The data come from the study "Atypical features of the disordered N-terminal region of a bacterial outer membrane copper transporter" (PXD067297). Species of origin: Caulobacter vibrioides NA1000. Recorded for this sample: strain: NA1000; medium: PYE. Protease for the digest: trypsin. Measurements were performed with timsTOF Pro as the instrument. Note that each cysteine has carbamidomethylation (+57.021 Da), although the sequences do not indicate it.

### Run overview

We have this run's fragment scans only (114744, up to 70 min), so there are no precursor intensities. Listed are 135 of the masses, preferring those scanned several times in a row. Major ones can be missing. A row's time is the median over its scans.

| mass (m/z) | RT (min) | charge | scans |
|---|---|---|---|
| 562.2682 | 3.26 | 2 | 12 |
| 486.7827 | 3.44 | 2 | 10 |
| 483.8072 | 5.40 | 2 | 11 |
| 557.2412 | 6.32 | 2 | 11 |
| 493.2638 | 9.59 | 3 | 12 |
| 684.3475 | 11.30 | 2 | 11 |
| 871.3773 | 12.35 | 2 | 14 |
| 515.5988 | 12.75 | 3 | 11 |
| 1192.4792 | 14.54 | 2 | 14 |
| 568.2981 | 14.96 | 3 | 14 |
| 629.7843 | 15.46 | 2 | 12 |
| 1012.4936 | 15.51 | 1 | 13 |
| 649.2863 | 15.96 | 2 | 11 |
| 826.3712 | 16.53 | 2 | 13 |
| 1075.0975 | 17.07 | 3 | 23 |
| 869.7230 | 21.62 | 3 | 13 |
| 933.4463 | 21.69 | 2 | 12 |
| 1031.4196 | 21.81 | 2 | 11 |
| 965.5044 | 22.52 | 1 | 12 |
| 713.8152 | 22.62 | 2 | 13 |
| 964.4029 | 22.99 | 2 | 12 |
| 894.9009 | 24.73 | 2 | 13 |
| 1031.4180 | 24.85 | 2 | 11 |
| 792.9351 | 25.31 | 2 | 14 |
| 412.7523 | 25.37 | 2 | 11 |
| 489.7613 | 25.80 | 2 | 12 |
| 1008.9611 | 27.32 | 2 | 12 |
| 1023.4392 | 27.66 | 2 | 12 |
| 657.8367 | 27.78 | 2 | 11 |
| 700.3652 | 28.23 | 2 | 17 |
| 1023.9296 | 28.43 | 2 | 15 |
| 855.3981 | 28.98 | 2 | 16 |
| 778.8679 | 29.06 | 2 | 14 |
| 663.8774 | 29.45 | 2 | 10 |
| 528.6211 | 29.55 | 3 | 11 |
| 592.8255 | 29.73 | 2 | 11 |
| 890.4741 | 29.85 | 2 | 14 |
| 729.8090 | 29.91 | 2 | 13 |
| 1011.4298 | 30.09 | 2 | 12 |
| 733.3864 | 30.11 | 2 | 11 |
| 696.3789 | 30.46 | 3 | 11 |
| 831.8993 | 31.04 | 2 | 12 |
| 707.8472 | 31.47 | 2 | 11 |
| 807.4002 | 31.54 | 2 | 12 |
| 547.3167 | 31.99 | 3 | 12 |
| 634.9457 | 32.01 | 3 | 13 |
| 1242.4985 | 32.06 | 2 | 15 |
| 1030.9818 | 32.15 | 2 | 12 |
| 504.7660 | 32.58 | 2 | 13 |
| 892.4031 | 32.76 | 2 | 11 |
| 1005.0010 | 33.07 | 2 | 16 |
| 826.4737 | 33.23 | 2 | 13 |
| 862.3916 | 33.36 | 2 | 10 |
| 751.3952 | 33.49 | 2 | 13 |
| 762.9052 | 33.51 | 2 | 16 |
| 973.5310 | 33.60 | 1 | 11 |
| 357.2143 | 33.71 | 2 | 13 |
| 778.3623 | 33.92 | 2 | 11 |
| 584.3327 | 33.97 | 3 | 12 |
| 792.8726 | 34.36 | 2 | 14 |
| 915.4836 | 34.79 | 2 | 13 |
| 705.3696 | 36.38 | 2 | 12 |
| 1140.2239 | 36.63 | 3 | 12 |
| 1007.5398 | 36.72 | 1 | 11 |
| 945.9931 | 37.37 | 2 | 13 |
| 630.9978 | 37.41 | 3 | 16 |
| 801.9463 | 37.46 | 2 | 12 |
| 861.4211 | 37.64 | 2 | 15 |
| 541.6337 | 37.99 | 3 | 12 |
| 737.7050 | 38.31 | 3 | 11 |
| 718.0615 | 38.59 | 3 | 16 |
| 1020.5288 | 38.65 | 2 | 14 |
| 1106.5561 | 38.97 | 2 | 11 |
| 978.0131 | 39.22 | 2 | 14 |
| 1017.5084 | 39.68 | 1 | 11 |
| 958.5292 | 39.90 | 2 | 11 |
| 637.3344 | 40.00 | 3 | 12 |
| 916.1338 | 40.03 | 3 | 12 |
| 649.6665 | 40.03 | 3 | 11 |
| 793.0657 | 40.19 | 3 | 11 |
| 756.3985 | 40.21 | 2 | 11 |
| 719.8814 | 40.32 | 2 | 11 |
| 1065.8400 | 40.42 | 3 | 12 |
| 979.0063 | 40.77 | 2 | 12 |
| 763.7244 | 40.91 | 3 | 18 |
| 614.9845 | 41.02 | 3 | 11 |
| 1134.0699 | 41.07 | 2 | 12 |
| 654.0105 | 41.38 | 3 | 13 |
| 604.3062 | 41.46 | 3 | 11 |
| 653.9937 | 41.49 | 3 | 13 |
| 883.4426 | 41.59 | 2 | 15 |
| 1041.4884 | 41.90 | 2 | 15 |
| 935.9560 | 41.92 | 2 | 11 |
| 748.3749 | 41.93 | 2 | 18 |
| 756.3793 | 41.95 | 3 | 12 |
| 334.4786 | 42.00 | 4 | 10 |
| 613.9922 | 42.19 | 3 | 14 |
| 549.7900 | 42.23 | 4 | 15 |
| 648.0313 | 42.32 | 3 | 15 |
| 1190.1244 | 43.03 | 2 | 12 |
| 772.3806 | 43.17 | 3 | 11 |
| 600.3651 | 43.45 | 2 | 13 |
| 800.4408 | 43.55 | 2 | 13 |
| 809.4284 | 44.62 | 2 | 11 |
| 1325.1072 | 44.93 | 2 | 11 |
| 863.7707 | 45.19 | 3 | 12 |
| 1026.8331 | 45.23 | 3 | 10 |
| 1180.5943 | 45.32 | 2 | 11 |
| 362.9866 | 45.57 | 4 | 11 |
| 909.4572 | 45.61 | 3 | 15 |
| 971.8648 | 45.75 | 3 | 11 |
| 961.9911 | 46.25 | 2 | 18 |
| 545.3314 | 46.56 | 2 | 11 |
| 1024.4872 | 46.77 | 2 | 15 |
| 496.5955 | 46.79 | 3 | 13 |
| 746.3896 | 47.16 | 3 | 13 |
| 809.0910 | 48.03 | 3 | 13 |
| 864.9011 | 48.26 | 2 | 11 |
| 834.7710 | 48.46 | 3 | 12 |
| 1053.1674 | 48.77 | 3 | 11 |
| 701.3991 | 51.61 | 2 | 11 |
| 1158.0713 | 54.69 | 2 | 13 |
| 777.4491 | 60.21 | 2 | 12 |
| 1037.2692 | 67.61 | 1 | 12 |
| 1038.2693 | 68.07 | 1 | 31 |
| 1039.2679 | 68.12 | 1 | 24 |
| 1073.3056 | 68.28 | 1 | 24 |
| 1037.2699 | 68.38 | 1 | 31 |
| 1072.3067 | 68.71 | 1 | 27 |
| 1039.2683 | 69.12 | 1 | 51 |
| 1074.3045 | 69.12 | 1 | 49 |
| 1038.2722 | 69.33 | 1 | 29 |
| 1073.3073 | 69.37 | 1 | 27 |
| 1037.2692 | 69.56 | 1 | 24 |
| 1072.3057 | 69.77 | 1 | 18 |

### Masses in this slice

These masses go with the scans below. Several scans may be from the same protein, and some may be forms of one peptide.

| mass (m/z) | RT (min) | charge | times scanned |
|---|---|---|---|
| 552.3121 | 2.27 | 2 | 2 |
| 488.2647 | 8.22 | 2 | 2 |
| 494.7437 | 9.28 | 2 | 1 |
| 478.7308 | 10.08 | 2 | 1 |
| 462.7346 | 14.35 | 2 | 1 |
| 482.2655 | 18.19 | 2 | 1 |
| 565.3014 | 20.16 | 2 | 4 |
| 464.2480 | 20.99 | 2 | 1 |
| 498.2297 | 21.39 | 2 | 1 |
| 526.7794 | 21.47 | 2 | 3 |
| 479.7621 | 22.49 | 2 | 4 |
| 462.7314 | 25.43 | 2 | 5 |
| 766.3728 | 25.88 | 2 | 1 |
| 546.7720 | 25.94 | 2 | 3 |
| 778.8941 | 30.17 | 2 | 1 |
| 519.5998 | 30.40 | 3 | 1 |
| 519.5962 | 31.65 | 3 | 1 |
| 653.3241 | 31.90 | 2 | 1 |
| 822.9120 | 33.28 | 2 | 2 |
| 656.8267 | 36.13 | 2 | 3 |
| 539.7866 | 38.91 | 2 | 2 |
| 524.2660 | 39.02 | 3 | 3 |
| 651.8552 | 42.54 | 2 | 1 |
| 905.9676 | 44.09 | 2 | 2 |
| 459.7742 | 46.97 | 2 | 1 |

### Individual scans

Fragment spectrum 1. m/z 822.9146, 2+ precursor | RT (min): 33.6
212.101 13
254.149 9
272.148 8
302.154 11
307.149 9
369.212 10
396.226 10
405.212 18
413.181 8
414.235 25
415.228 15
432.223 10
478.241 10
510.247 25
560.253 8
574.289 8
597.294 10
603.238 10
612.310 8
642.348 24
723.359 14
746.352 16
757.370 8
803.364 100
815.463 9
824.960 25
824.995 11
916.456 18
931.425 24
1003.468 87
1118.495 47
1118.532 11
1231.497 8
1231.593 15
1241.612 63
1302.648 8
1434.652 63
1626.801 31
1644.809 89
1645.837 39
Proposed sequence: LSAAALDSIGNEAEQR
Assignment confidence: 99%
Could also be: none found
Protein: Bifunctional uridylyltransferase/uridylyl-removing enzyme (glnD, B8GWX0)
Peak identities:
- 254.149: b3-H2O
- 396.226: b5-H2O
- 414.235: b5
- 432.223: y3
- 642.348: b7
- 746.352: y6
- 757.370: y15-H2O++
- 803.364: y7
- 916.456: y8
- 1003.468: y9
- 1118.495: y10
- 1231.593: y11
- 1302.648: y12

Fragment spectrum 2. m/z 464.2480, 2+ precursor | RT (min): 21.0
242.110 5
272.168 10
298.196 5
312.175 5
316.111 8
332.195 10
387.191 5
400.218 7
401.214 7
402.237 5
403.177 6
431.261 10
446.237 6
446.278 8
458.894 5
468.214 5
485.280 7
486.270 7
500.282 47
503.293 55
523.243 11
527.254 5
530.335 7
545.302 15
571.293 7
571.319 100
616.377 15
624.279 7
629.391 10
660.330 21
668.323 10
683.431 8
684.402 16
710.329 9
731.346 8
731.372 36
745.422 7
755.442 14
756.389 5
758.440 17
Proposed sequence: GDALAVEPR
Assignment confidence: 99%
Could also be: none found
Protein: Bifunctional uridylyltransferase/uridylyl-removing enzyme (glnD, B8GWX0)
Peak identities:
- 272.168: y2
- 401.214: y3
- 500.282: y4
- 571.319: y5
- 684.402: y6
- 755.442: y7

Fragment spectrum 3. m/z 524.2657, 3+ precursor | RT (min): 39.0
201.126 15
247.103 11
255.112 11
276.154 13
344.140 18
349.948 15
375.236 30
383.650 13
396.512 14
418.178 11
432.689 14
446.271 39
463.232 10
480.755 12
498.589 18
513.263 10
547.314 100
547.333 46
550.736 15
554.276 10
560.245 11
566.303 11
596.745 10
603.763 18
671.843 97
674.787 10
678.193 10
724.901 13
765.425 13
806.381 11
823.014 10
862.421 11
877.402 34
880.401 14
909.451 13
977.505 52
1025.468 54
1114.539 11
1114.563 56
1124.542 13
Proposed sequence: DLDLHPDAFTAVTR
Assignment confidence: 99%
Could also be: none found
Protein: Bifunctional uridylyltransferase/uridylyl-removing enzyme (glnD, B8GWX0)
Peak identities:
- 201.126: a2
- 344.140: b3
- 375.236: y3
- 446.271: y4
- 463.232: internal DLHP
- 547.314: y5
- 671.843: y12++
- 765.425: y7
- 806.381: b7
- 877.402: b8
- 977.505: y9
- 1114.563: y10

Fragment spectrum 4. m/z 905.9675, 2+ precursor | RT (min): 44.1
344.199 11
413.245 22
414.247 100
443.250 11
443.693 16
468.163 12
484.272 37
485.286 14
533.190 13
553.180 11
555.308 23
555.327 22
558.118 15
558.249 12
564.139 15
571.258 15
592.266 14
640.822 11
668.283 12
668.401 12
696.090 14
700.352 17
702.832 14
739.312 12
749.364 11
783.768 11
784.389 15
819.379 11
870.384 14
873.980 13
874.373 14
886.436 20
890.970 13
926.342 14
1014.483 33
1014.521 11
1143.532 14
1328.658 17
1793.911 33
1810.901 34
Proposed sequence: ADLLAALEQNEASAPAAR
Assignment confidence: 90%
Could also be: none found
Protein: Bifunctional uridylyltransferase/uridylyl-removing enzyme (glnD, B8GWX0)
Peak identities:
- 413.245: b4
- 414.247: y4
- 484.272: b5
- 485.286: y5
- 555.308: b6
- 668.401: b7
- 886.436: y9
- 1014.483: y10
- 1143.532: y11

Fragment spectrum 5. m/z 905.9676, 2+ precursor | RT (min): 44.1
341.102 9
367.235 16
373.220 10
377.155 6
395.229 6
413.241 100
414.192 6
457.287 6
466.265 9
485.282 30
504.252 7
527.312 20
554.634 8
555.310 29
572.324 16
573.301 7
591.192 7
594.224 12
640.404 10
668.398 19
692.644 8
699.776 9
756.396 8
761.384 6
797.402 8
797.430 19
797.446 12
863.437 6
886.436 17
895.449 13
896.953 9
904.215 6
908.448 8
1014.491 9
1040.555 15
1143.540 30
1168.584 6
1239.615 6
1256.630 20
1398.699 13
The same precursor as scan 4 and at about the same time. Recurring here: scan 4's b4, b6, b7, y5, y9, y10 and y11.
Proposed sequence: ADLLAALEQNEASAPAAR
Assignment confidence: 99%
Could also be: none found
Protein: Bifunctional uridylyltransferase/uridylyl-removing enzyme (glnD, B8GWX0)
Peak identities:
- 395.229: b4-H2O
- 413.241: b4
- 466.265: b5-H2O
- 485.282: y5
- 555.310: b6
- 572.324: y6
- 640.404: a7
- 668.398: b7
- 756.396: y15++
- 797.446: b8
- 886.436: y9
- 896.953: precursor-H2O++
- 1014.491: y10
- 1143.540: y11
- 1168.584: b11
- 1239.615: b12
- 1256.630: y12
- 1398.699: y14

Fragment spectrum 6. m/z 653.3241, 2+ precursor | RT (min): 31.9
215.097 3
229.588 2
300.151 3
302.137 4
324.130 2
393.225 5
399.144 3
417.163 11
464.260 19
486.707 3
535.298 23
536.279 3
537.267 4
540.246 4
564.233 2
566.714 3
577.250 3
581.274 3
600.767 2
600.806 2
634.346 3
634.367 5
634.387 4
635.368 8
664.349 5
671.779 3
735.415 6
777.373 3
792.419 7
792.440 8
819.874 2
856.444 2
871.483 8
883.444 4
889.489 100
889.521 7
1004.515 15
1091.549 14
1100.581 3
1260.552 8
Proposed sequence: DVSDPGTVAAFAR
Assignment confidence: 99%
Could also be: none found
Protein: Bifunctional uridylyltransferase/uridylyl-removing enzyme (glnD, B8GWX0)
Peak identities:
- 302.137: b3
- 393.225: y3
- 417.163: b4
- 464.260: y4
- 535.298: y5
- 537.267: y11-H2O++
- 634.367: y6
- 735.415: y7
- 792.440: y8
- 871.483: y9-H2O
- 889.489: y9
- 1004.515: y10
- 1091.549: y11

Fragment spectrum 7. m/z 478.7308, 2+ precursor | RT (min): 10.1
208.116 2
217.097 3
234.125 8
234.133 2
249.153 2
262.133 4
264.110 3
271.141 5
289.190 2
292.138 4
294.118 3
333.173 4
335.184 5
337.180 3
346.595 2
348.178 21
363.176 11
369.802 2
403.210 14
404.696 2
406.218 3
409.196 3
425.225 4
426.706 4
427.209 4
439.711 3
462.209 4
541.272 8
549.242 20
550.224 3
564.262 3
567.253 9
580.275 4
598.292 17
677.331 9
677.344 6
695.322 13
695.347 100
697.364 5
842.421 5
Proposed sequence: NFPGHAADK
Assignment confidence: 99%
Could also be: none found
Protein: Small ribosomal subunit protein uS19 (rpsS, B8H4D8)
Peak identities:
- 234.125: a2
- 262.133: y5-H2O++
- 271.141: y5++
- 292.138: internal PGH
- 333.173: y3
- 348.178: y7++
- 363.176: internal PGHA
- 541.272: y5
- 549.242: internal PGHAAD
- 580.275: y6-H2O
- 598.292: y6
- 677.331: y7-H2O
- 695.322: b7
- 695.347: y7
- 842.421: y8

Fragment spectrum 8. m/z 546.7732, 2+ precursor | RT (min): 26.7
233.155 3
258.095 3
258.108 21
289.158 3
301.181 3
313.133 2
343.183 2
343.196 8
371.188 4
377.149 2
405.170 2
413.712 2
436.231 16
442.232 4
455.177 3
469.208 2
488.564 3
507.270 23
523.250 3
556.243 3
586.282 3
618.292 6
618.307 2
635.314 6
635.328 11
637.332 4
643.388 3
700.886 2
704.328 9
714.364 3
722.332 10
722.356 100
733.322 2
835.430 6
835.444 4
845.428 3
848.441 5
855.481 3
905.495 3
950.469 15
Proposed sequence: AADISQAFGGR
Assignment confidence: 99%
Could also be: none found
Protein: Pyrroline-5-carboxylate reductase (proC, A0A0H3C3Y5)
Peak identities:
- 258.108: b3
- 289.158: y3
- 343.196: a4
- 371.188: b4
- 436.231: y4
- 507.270: y5
- 586.282: b6
- 618.307: y6-NH3
- 635.328: y6
- 722.356: y7
- 835.444: y8
- 950.469: y9

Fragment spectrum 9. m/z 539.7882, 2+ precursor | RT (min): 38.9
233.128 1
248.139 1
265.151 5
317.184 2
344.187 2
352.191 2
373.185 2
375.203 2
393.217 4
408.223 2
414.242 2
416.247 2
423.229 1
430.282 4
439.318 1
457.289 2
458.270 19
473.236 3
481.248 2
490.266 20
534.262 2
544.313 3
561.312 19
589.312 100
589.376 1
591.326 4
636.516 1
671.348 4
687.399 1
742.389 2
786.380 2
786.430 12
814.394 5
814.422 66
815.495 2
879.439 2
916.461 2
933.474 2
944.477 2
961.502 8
Proposed sequence: RSTIMPQFV
Assignment confidence: 99%
Could also be: none found
Protein: Small ribosomal subunit protein uS19 (rpsS, B8H4D8)
Peak identities:
- 265.151: y2
- 373.185: internal PQF
- 375.203: y3-H2O
- 393.217: y3
- 458.270: b4
- 473.236: y4-NH3
- 481.248: b8++
- 490.266: y4
- 589.312: b5
- 786.430: a7
- 814.422: b7
- 944.477: b8-NH3
- 961.502: b8

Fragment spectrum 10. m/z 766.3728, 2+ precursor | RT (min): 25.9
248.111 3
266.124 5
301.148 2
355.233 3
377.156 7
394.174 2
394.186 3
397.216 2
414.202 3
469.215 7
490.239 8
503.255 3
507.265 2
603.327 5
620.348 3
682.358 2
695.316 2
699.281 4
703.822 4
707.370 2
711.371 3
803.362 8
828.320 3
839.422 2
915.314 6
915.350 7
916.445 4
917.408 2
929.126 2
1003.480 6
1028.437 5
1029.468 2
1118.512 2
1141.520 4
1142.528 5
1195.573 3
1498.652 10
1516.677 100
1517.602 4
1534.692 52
Relative to scan 1, the neutral mass is about 113.08 Da lighter. Recurring here: that scan's y7, y8, y9 and y10. Shifted by that mass: that scan's b5 to 301.148 (b4 here).
Proposed sequence: SAAALDSIGNEAEQR
Assignment confidence: 90%
Could also be: none found
Protein: Bifunctional uridylyltransferase/uridylyl-removing enzyme (glnD, B8GWX0)
Peak identities:
- 301.148: b4
- 414.202: y3-H2O
- 503.255: y4
- 711.371: b8-H2O
- 803.362: y7
- 916.445: y8
- 1003.480: y9
- 1029.468: b11
- 1118.512: y10

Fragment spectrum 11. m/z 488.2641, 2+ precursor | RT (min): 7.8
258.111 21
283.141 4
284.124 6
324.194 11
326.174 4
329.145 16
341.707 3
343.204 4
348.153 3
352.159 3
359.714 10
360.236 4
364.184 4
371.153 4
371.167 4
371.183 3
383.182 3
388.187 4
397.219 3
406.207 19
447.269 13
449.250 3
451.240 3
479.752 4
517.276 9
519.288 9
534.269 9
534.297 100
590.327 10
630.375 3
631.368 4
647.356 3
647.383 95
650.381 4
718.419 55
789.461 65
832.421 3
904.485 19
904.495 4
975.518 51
Proposed sequence: ADAALSSGRK
Assignment confidence: 99%
Could also be: none found
Protein: Small ribosomal subunit protein uS19 (rpsS, B8H4D8)
Peak identities:
- 258.111: b3
- 324.194: y6++
- 329.145: b4
- 343.204: y3-NH3
- 359.714: y7++
- 360.236: y3
- 406.207: b9-H2O++
- 447.269: y4
- 479.752: precursor-NH3++
- 517.276: y5-NH3
- 534.297: y5
- 647.383: y6
- 718.419: y7
- 789.461: y8
- 904.485: y9
- 975.518: precursor

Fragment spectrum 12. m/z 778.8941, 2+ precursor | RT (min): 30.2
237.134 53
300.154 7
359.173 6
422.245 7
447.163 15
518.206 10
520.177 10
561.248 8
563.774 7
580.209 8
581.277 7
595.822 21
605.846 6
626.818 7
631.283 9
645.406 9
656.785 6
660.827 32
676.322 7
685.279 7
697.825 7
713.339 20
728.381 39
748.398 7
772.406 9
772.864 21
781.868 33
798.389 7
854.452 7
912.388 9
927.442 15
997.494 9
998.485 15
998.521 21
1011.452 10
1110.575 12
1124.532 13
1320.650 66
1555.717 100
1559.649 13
Proposed sequence: HVPVLVSEDM(ox)VGMK
Assignment confidence: 45%
Could also be: HVPVLVSEDMVGM(ox)K (confidence 45%)
The fragments leave the site open.
Protein: Small ribosomal subunit protein uS19 (rpsS, B8H4D8)
Peak identities, assuming the first:
- 237.134: b2
- 581.277: y5
- 645.406: b6
- 660.827: y12++
- 1011.452: y9
- 1124.532: y10
- 1320.650: y12

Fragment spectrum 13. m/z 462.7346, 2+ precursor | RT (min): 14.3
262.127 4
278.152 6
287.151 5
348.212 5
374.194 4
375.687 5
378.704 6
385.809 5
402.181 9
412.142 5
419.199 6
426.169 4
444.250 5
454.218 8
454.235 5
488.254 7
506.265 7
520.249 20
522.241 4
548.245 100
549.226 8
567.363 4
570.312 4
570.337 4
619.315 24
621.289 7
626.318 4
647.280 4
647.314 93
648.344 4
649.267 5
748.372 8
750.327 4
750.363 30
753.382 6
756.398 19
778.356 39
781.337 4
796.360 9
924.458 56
Proposed sequence: FRDEVMK
Assignment confidence: 98%
Could also be: none found
Protein: Bifunctional uridylyltransferase/uridylyl-removing enzyme (glnD, B8GWX0)
Peak identities:
- 278.152: y2
- 287.151: b2-NH3
- 402.181: b3-NH3
- 419.199: b3
- 454.218: precursor-NH3++
- 488.254: y4-H2O
- 506.265: y4
- 520.249: a4
- 548.245: b4
- 619.315: a5
- 621.289: y5
- 647.314: b5
- 750.363: a6
- 778.356: b6
- 924.458: precursor

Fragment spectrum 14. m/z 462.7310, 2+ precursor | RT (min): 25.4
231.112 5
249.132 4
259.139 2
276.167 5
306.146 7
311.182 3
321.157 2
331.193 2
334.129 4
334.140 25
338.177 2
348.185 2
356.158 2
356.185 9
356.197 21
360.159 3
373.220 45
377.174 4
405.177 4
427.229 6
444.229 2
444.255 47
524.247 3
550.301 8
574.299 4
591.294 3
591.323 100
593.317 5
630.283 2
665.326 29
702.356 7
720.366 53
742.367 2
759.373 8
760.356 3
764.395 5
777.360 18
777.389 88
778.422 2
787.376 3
Proposed sequence: FGEFAPTR
Assignment confidence: 99%
Could also be: none found
Protein: Small ribosomal subunit protein uS19 (rpsS, B8H4D8)
Peak identities:
- 259.139: y2-NH3
- 276.167: y2
- 306.146: a3
- 334.140: b3
- 356.197: y3-NH3
- 373.220: y3
- 405.177: internal GEFA
- 427.229: y4-NH3
- 444.255: y4
- 574.299: y5-NH3
- 591.323: y5
- 702.356: y6-H2O
- 720.366: y6
- 759.373: y7-H2O
- 760.356: y7-NH3
- 777.389: y7

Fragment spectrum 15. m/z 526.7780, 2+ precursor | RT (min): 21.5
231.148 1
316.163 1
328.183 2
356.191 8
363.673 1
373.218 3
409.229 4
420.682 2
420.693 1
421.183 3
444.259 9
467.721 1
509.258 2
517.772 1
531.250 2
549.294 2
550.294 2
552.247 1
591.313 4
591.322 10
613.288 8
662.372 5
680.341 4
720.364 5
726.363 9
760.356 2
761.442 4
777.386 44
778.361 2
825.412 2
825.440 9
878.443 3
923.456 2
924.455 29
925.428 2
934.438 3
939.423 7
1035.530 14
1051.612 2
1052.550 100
Compared with scan 14, this peptide measures about 128.09 Da heavier. Recurring here: scan 14's y3, y4, y5 and y6.
Proposed sequence: KFGEFAPTR
Assignment confidence: 99%
Could also be: none found
Protein: Small ribosomal subunit protein uS19 (rpsS, B8H4D8)
Peak identities:
- 316.163: b3-NH3
- 356.191: y3-NH3
- 373.218: y3
- 444.259: y4
- 517.772: precursor-H2O++
- 591.322: y5
- 680.341: b6
- 720.364: y6
- 760.356: b7-NH3
- 777.386: b7
- 878.443: b8
- 924.455: y8
- 1052.550: precursor

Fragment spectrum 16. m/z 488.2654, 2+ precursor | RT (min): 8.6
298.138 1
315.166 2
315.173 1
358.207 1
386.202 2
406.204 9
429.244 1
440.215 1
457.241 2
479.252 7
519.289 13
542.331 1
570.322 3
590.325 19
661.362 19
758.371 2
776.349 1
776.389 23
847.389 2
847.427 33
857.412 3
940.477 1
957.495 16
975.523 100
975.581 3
Proposed sequence: KADAALSSGR
Assignment confidence: 99%
Could also be: none found
Protein: Small ribosomal subunit protein uS19 (rpsS, B8H4D8)
Peak identities:
- 298.138: b3-NH3
- 315.166: b3
- 358.207: a4
- 386.202: b4
- 406.204: y4
- 429.244: a5
- 440.215: b5-NH3
- 457.241: b5
- 519.289: y5
- 542.331: a6
- 570.322: b6
- 590.325: y6
- 661.362: y7
- 758.371: y8-H2O
- 776.389: y8
- 847.427: y9
- 975.523: precursor

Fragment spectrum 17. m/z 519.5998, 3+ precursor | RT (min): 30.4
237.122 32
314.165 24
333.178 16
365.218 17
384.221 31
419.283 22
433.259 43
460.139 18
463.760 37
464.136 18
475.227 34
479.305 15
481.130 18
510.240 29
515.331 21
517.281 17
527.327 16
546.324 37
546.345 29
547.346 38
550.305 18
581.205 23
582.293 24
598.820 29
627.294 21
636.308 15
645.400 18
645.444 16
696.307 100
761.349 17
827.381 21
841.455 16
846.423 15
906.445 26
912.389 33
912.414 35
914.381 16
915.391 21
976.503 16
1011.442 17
Proposed sequence: HVPVLVSEDM(ox)VGMK
Assignment confidence: 50%
Could also be: HVPVLVSEDMVGM(ox)K (confidence 40%)
The fragments leave the site open.
Protein: Small ribosomal subunit protein uS19 (rpsS, B8H4D8)
Peak identities, assuming the first:
- 433.259: b4
- 517.281: y5-CH4SO
- 546.345: b5
- 645.400: b6
- 696.307: y6
- 761.349: y7-CH4SO
- 912.389: y8
- 976.503: b9
- 1011.442: y9

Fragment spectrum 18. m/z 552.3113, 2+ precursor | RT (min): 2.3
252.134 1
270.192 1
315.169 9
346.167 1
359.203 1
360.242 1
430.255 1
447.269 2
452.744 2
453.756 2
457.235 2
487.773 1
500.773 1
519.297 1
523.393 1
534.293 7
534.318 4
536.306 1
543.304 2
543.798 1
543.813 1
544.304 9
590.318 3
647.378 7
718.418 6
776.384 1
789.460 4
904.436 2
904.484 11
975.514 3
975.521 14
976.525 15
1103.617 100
Relative to scan 16, this peptide measures about 128.09 Da heavier. Recurring here: scan 16's b3 and b5. Moved by the same mass: scan 16's y4 to 534.293 (y5 here), y5 to 647.378 (y6 here), y6 to 718.418 (y7 here), y7 to 789.460 (y8 here), y8 to 904.484 (y9 here).
Proposed sequence: KADAALSSGRK
Assignment confidence: 99%
Could also be: none found
Protein: Small ribosomal subunit protein uS19 (rpsS, B8H4D8)
Peak identities:
- 315.169: b3
- 360.242: y3
- 447.269: y4
- 452.744: y9++
- 457.235: b5
- 534.293: y5
- 543.304: precursor-H2O++
- 543.798: precursor-NH3++
- 647.378: y6
- 718.418: y7
- 789.460: y8
- 904.484: y9
- 975.521: y10
- 976.525: y10 isotope
- 1103.617: precursor

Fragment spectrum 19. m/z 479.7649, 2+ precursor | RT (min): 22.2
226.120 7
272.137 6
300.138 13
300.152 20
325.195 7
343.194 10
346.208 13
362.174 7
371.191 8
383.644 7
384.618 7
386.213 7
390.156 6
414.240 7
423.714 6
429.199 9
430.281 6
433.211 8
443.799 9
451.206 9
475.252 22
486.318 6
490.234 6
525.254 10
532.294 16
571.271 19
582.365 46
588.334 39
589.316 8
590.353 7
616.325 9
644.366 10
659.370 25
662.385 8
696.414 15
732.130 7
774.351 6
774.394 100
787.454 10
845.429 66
Proposed sequence: LADALEAAGK
Assignment confidence: 99%
Could also be: none found
Protein: Bifunctional uridylyltransferase/uridylyl-removing enzyme (glnD, B8GWX0)
Peak identities:
- 300.152: b3
- 343.194: a4
- 346.208: y4
- 371.191: b4
- 429.199: internal DALE
- 475.252: y5
- 588.334: y6
- 659.370: y7
- 774.394: y8
- 845.429: y9

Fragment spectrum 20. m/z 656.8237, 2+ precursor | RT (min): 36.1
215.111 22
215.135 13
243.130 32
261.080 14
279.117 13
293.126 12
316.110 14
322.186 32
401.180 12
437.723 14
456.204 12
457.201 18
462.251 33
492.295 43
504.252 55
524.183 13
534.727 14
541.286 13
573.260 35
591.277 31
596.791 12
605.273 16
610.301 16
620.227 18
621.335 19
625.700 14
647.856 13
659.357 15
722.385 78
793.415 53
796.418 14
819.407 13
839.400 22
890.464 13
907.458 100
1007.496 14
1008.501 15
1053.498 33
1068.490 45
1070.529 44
Proposed sequence: ELYNATEAVFR
Assignment confidence: 90%
Could also be: none found
Protein: Bifunctional uridylyltransferase/uridylyl-removing enzyme (glnD, B8GWX0)
Peak identities:
- 243.130: b2
- 322.186: y2
- 492.295: y4
- 573.260: b5-H2O
- 591.277: b5
- 621.335: y5
- 722.385: y6
- 793.415: y7
- 907.458: y8
- 1053.498: y9-NH3
- 1070.529: y9

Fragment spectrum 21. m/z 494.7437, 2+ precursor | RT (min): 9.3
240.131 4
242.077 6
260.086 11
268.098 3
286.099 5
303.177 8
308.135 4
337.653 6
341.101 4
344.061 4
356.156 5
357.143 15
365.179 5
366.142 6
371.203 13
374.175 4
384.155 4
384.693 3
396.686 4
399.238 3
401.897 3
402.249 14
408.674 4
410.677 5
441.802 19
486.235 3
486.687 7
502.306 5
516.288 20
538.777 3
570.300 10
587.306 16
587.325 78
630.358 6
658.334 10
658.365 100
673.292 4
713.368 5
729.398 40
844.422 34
Proposed sequence: GSDAAANVQR
Assignment confidence: 99%
Could also be: none found
Protein: Bifunctional uridylyltransferase/uridylyl-removing enzyme (glnD, B8GWX0)
Peak identities:
- 242.077: b3-H2O
- 260.086: b3
- 303.177: y2
- 384.155: b5-H2O
- 402.249: y3
- 486.235: precursor-NH3++
- 516.288: y4
- 570.300: y5-NH3
- 587.325: y5
- 658.365: y6
- 729.398: y7
- 844.422: y8

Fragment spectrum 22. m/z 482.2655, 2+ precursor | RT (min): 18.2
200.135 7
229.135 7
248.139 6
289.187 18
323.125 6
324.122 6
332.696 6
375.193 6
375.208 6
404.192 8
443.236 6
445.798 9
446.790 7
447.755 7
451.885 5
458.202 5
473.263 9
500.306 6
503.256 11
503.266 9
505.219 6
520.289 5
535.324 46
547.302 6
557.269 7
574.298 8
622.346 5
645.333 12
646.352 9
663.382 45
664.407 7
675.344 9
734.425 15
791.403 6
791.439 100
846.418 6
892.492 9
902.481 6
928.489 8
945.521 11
Proposed sequence: ATGAQFVAAK
Assignment confidence: 99%
Could also be: none found
Protein: Bifunctional uridylyltransferase/uridylyl-removing enzyme (glnD, B8GWX0)
Peak identities:
- 289.187: y3
- 404.192: internal GAQF
- 473.263: precursor-H2O++
- 535.324: y5
- 646.352: y6-NH3
- 663.382: y6
- 675.344: b7
- 734.425: y7
- 791.439: y8
- 892.492: y9

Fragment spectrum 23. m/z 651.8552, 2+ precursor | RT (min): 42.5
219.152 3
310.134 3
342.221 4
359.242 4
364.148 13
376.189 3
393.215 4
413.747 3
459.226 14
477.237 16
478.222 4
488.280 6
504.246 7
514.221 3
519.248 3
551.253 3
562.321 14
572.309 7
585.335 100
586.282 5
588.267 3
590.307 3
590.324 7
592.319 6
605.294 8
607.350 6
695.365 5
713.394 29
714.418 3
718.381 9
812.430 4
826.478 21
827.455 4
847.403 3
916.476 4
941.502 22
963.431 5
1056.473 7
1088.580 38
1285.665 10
Proposed sequence: LTFDLQPEIAR
Assignment confidence: 99%
Could also be: none found
Protein: Bifunctional uridylyltransferase/uridylyl-removing enzyme (glnD, B8GWX0)
Peak identities:
- 359.242: y3
- 376.189: internal FDL
- 413.747: y7++
- 459.226: b4-H2O
- 477.237: b4
- 488.280: y4
- 504.246: internal FDLQ
- 572.309: b5-H2O
- 585.335: y5
- 590.324: b5
- 713.394: y6
- 718.381: b6
- 826.478: y7
- 941.502: y8
- 1088.580: y9

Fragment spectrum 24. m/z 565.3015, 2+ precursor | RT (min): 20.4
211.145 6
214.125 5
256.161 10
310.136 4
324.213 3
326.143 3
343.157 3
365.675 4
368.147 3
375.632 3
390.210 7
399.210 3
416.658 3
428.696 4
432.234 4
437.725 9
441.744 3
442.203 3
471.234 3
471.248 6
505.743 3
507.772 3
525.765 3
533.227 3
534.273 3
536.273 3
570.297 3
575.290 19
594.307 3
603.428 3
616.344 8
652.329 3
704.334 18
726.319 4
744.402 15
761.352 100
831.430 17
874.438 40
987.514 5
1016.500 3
Proposed sequence: AALLEMDPAAK
Assignment confidence: 40%
Could also be: LGQSGANDLVR (confidence 10%)
More than one sequence is compatible with the scan.
Protein: a variant or close relative of Bifunctional uridylyltransferase/uridylyl-removing enzyme (glnD, B8GWX0), if the peptide is right
Peak identities, assuming the first:
- 256.161: b3
- 437.725: y8++
- 761.352: y7
- 874.438: y8
- 987.514: y9

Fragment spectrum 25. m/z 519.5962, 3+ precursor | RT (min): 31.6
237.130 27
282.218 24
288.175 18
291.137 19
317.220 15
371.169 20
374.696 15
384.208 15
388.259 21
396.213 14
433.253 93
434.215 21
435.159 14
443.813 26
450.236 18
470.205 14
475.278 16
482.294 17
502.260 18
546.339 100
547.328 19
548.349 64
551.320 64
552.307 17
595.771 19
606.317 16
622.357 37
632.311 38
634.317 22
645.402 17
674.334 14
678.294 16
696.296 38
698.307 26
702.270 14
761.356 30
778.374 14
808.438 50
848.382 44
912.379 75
Proposed sequence: HVPVLVSEDMVGM(ox)K
Assignment confidence: 90%
Could also be: HVPVLVSEDM(ox)VGMK (confidence 10%)
The fragments leave the site open.
Protein: Small ribosomal subunit protein uS19 (rpsS, B8H4D8)
Peak identities, assuming the first:
- 237.130: b2
- 291.137: y5++
- 433.253: b4
- 450.236: y4
- 546.339: b5
- 632.311: b12++
- 645.402: b6
- 678.294: y6-H2O
- 696.296: y6
- 912.379: y8

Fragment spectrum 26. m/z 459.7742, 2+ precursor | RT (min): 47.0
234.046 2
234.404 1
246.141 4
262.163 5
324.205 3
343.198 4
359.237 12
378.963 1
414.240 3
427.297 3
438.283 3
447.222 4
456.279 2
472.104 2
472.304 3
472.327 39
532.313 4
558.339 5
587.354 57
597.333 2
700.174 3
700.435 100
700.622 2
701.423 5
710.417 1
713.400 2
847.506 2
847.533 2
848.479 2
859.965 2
Proposed sequence: AFLDLLAR
Assignment confidence: 99%
Could also be: none found
Protein: Bifunctional uridylyltransferase/uridylyl-removing enzyme (glnD, B8GWX0)
Peak identities:
- 359.237: y3
- 447.222: b4
- 472.327: y4
- 587.354: y5
- 700.435: y6
- 847.506: y7

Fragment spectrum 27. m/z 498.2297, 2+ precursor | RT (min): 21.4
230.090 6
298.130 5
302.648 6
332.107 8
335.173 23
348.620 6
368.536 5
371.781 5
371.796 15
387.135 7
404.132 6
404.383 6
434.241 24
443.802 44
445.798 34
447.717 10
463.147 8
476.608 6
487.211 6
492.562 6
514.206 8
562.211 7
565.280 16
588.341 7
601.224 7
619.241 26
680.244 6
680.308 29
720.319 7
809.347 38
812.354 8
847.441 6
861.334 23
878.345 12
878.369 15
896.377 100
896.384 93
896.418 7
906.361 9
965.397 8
Proposed sequence: VSEDMVGMK
Assignment confidence: 99%
Could also be: none found
Protein: Small ribosomal subunit protein uS19 (rpsS, B8H4D8)
Peak identities:
- 332.107: internal SED
- 335.173: y3
- 434.241: y4
- 463.147: internal SEDM
- 562.211: b5
- 565.280: y5
- 680.308: y6
- 809.347: y7
- 878.369: y8-H2O
- 896.384: y8

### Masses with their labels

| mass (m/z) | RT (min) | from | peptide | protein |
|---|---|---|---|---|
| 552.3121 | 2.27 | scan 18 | KADAALSSGRK | rpsS |
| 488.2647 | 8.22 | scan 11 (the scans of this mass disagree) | ADAALSSGRK | rpsS |
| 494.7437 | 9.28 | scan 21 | GSDAAANVQR | glnD |
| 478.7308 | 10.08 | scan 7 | NFPGHAADK | rpsS |
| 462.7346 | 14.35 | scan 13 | FRDEVMK | glnD |
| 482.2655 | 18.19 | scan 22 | ATGAQFVAAK | glnD |
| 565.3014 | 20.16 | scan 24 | AALLEMDPAAK (only a guess) | a variant or close relative of glnD, if the peptide is right |
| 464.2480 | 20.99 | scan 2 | GDALAVEPR | glnD |
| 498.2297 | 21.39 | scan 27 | VSEDMVGMK | rpsS |
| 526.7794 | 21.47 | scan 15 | KFGEFAPTR | rpsS |
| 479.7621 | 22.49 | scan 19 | LADALEAAGK | glnD |
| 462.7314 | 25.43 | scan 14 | FGEFAPTR | rpsS |
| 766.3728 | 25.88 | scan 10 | SAAALDSIGNEAEQR | glnD |
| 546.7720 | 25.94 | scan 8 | AADISQAFGGR | proC |
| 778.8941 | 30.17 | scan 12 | HVPVLVSEDM(ox)VGMK (site uncertain) | rpsS |
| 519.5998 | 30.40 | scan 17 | HVPVLVSEDM(ox)VGMK (site uncertain) | rpsS |
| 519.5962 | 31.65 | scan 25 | HVPVLVSEDMVGM(ox)K (site uncertain) | rpsS |
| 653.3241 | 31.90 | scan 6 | DVSDPGTVAAFAR | glnD |
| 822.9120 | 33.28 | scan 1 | LSAAALDSIGNEAEQR | glnD |
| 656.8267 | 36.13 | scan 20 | ELYNATEAVFR | glnD |
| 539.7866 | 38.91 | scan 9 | RSTIMPQFV | rpsS |
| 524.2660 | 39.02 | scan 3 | DLDLHPDAFTAVTR | glnD |
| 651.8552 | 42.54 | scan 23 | LTFDLQPEIAR | glnD |
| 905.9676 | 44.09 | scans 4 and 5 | ADLLAALEQNEASAPAAR | glnD |
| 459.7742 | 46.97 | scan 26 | AFLDLLAR | glnD |

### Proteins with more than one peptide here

- Scans 1, 2, 3, 4, 5, 6, 10, 13, 19, 20, 21, 22, 23 and 26: 13 peptides of Bifunctional uridylyltransferase/uridylyl-removing enzyme (glnD, B8GWX0). These scans cover residues 23-38, 199-215, 305-315, 417-430, 448-455, 595-607, 644-654, 658-667, 801-819 and 911-928 of its 940 residues. Scan 24 may belong here too.
- Scans 7, 9, 11, 12, 14, 15, 16, 17, 18, 25 and 27: 9 peptides of Small ribosomal subunit protein uS19 (rpsS, B8H4D8). These scans cover residues 18-28, 37-45 and 57-87 of its 92 residues.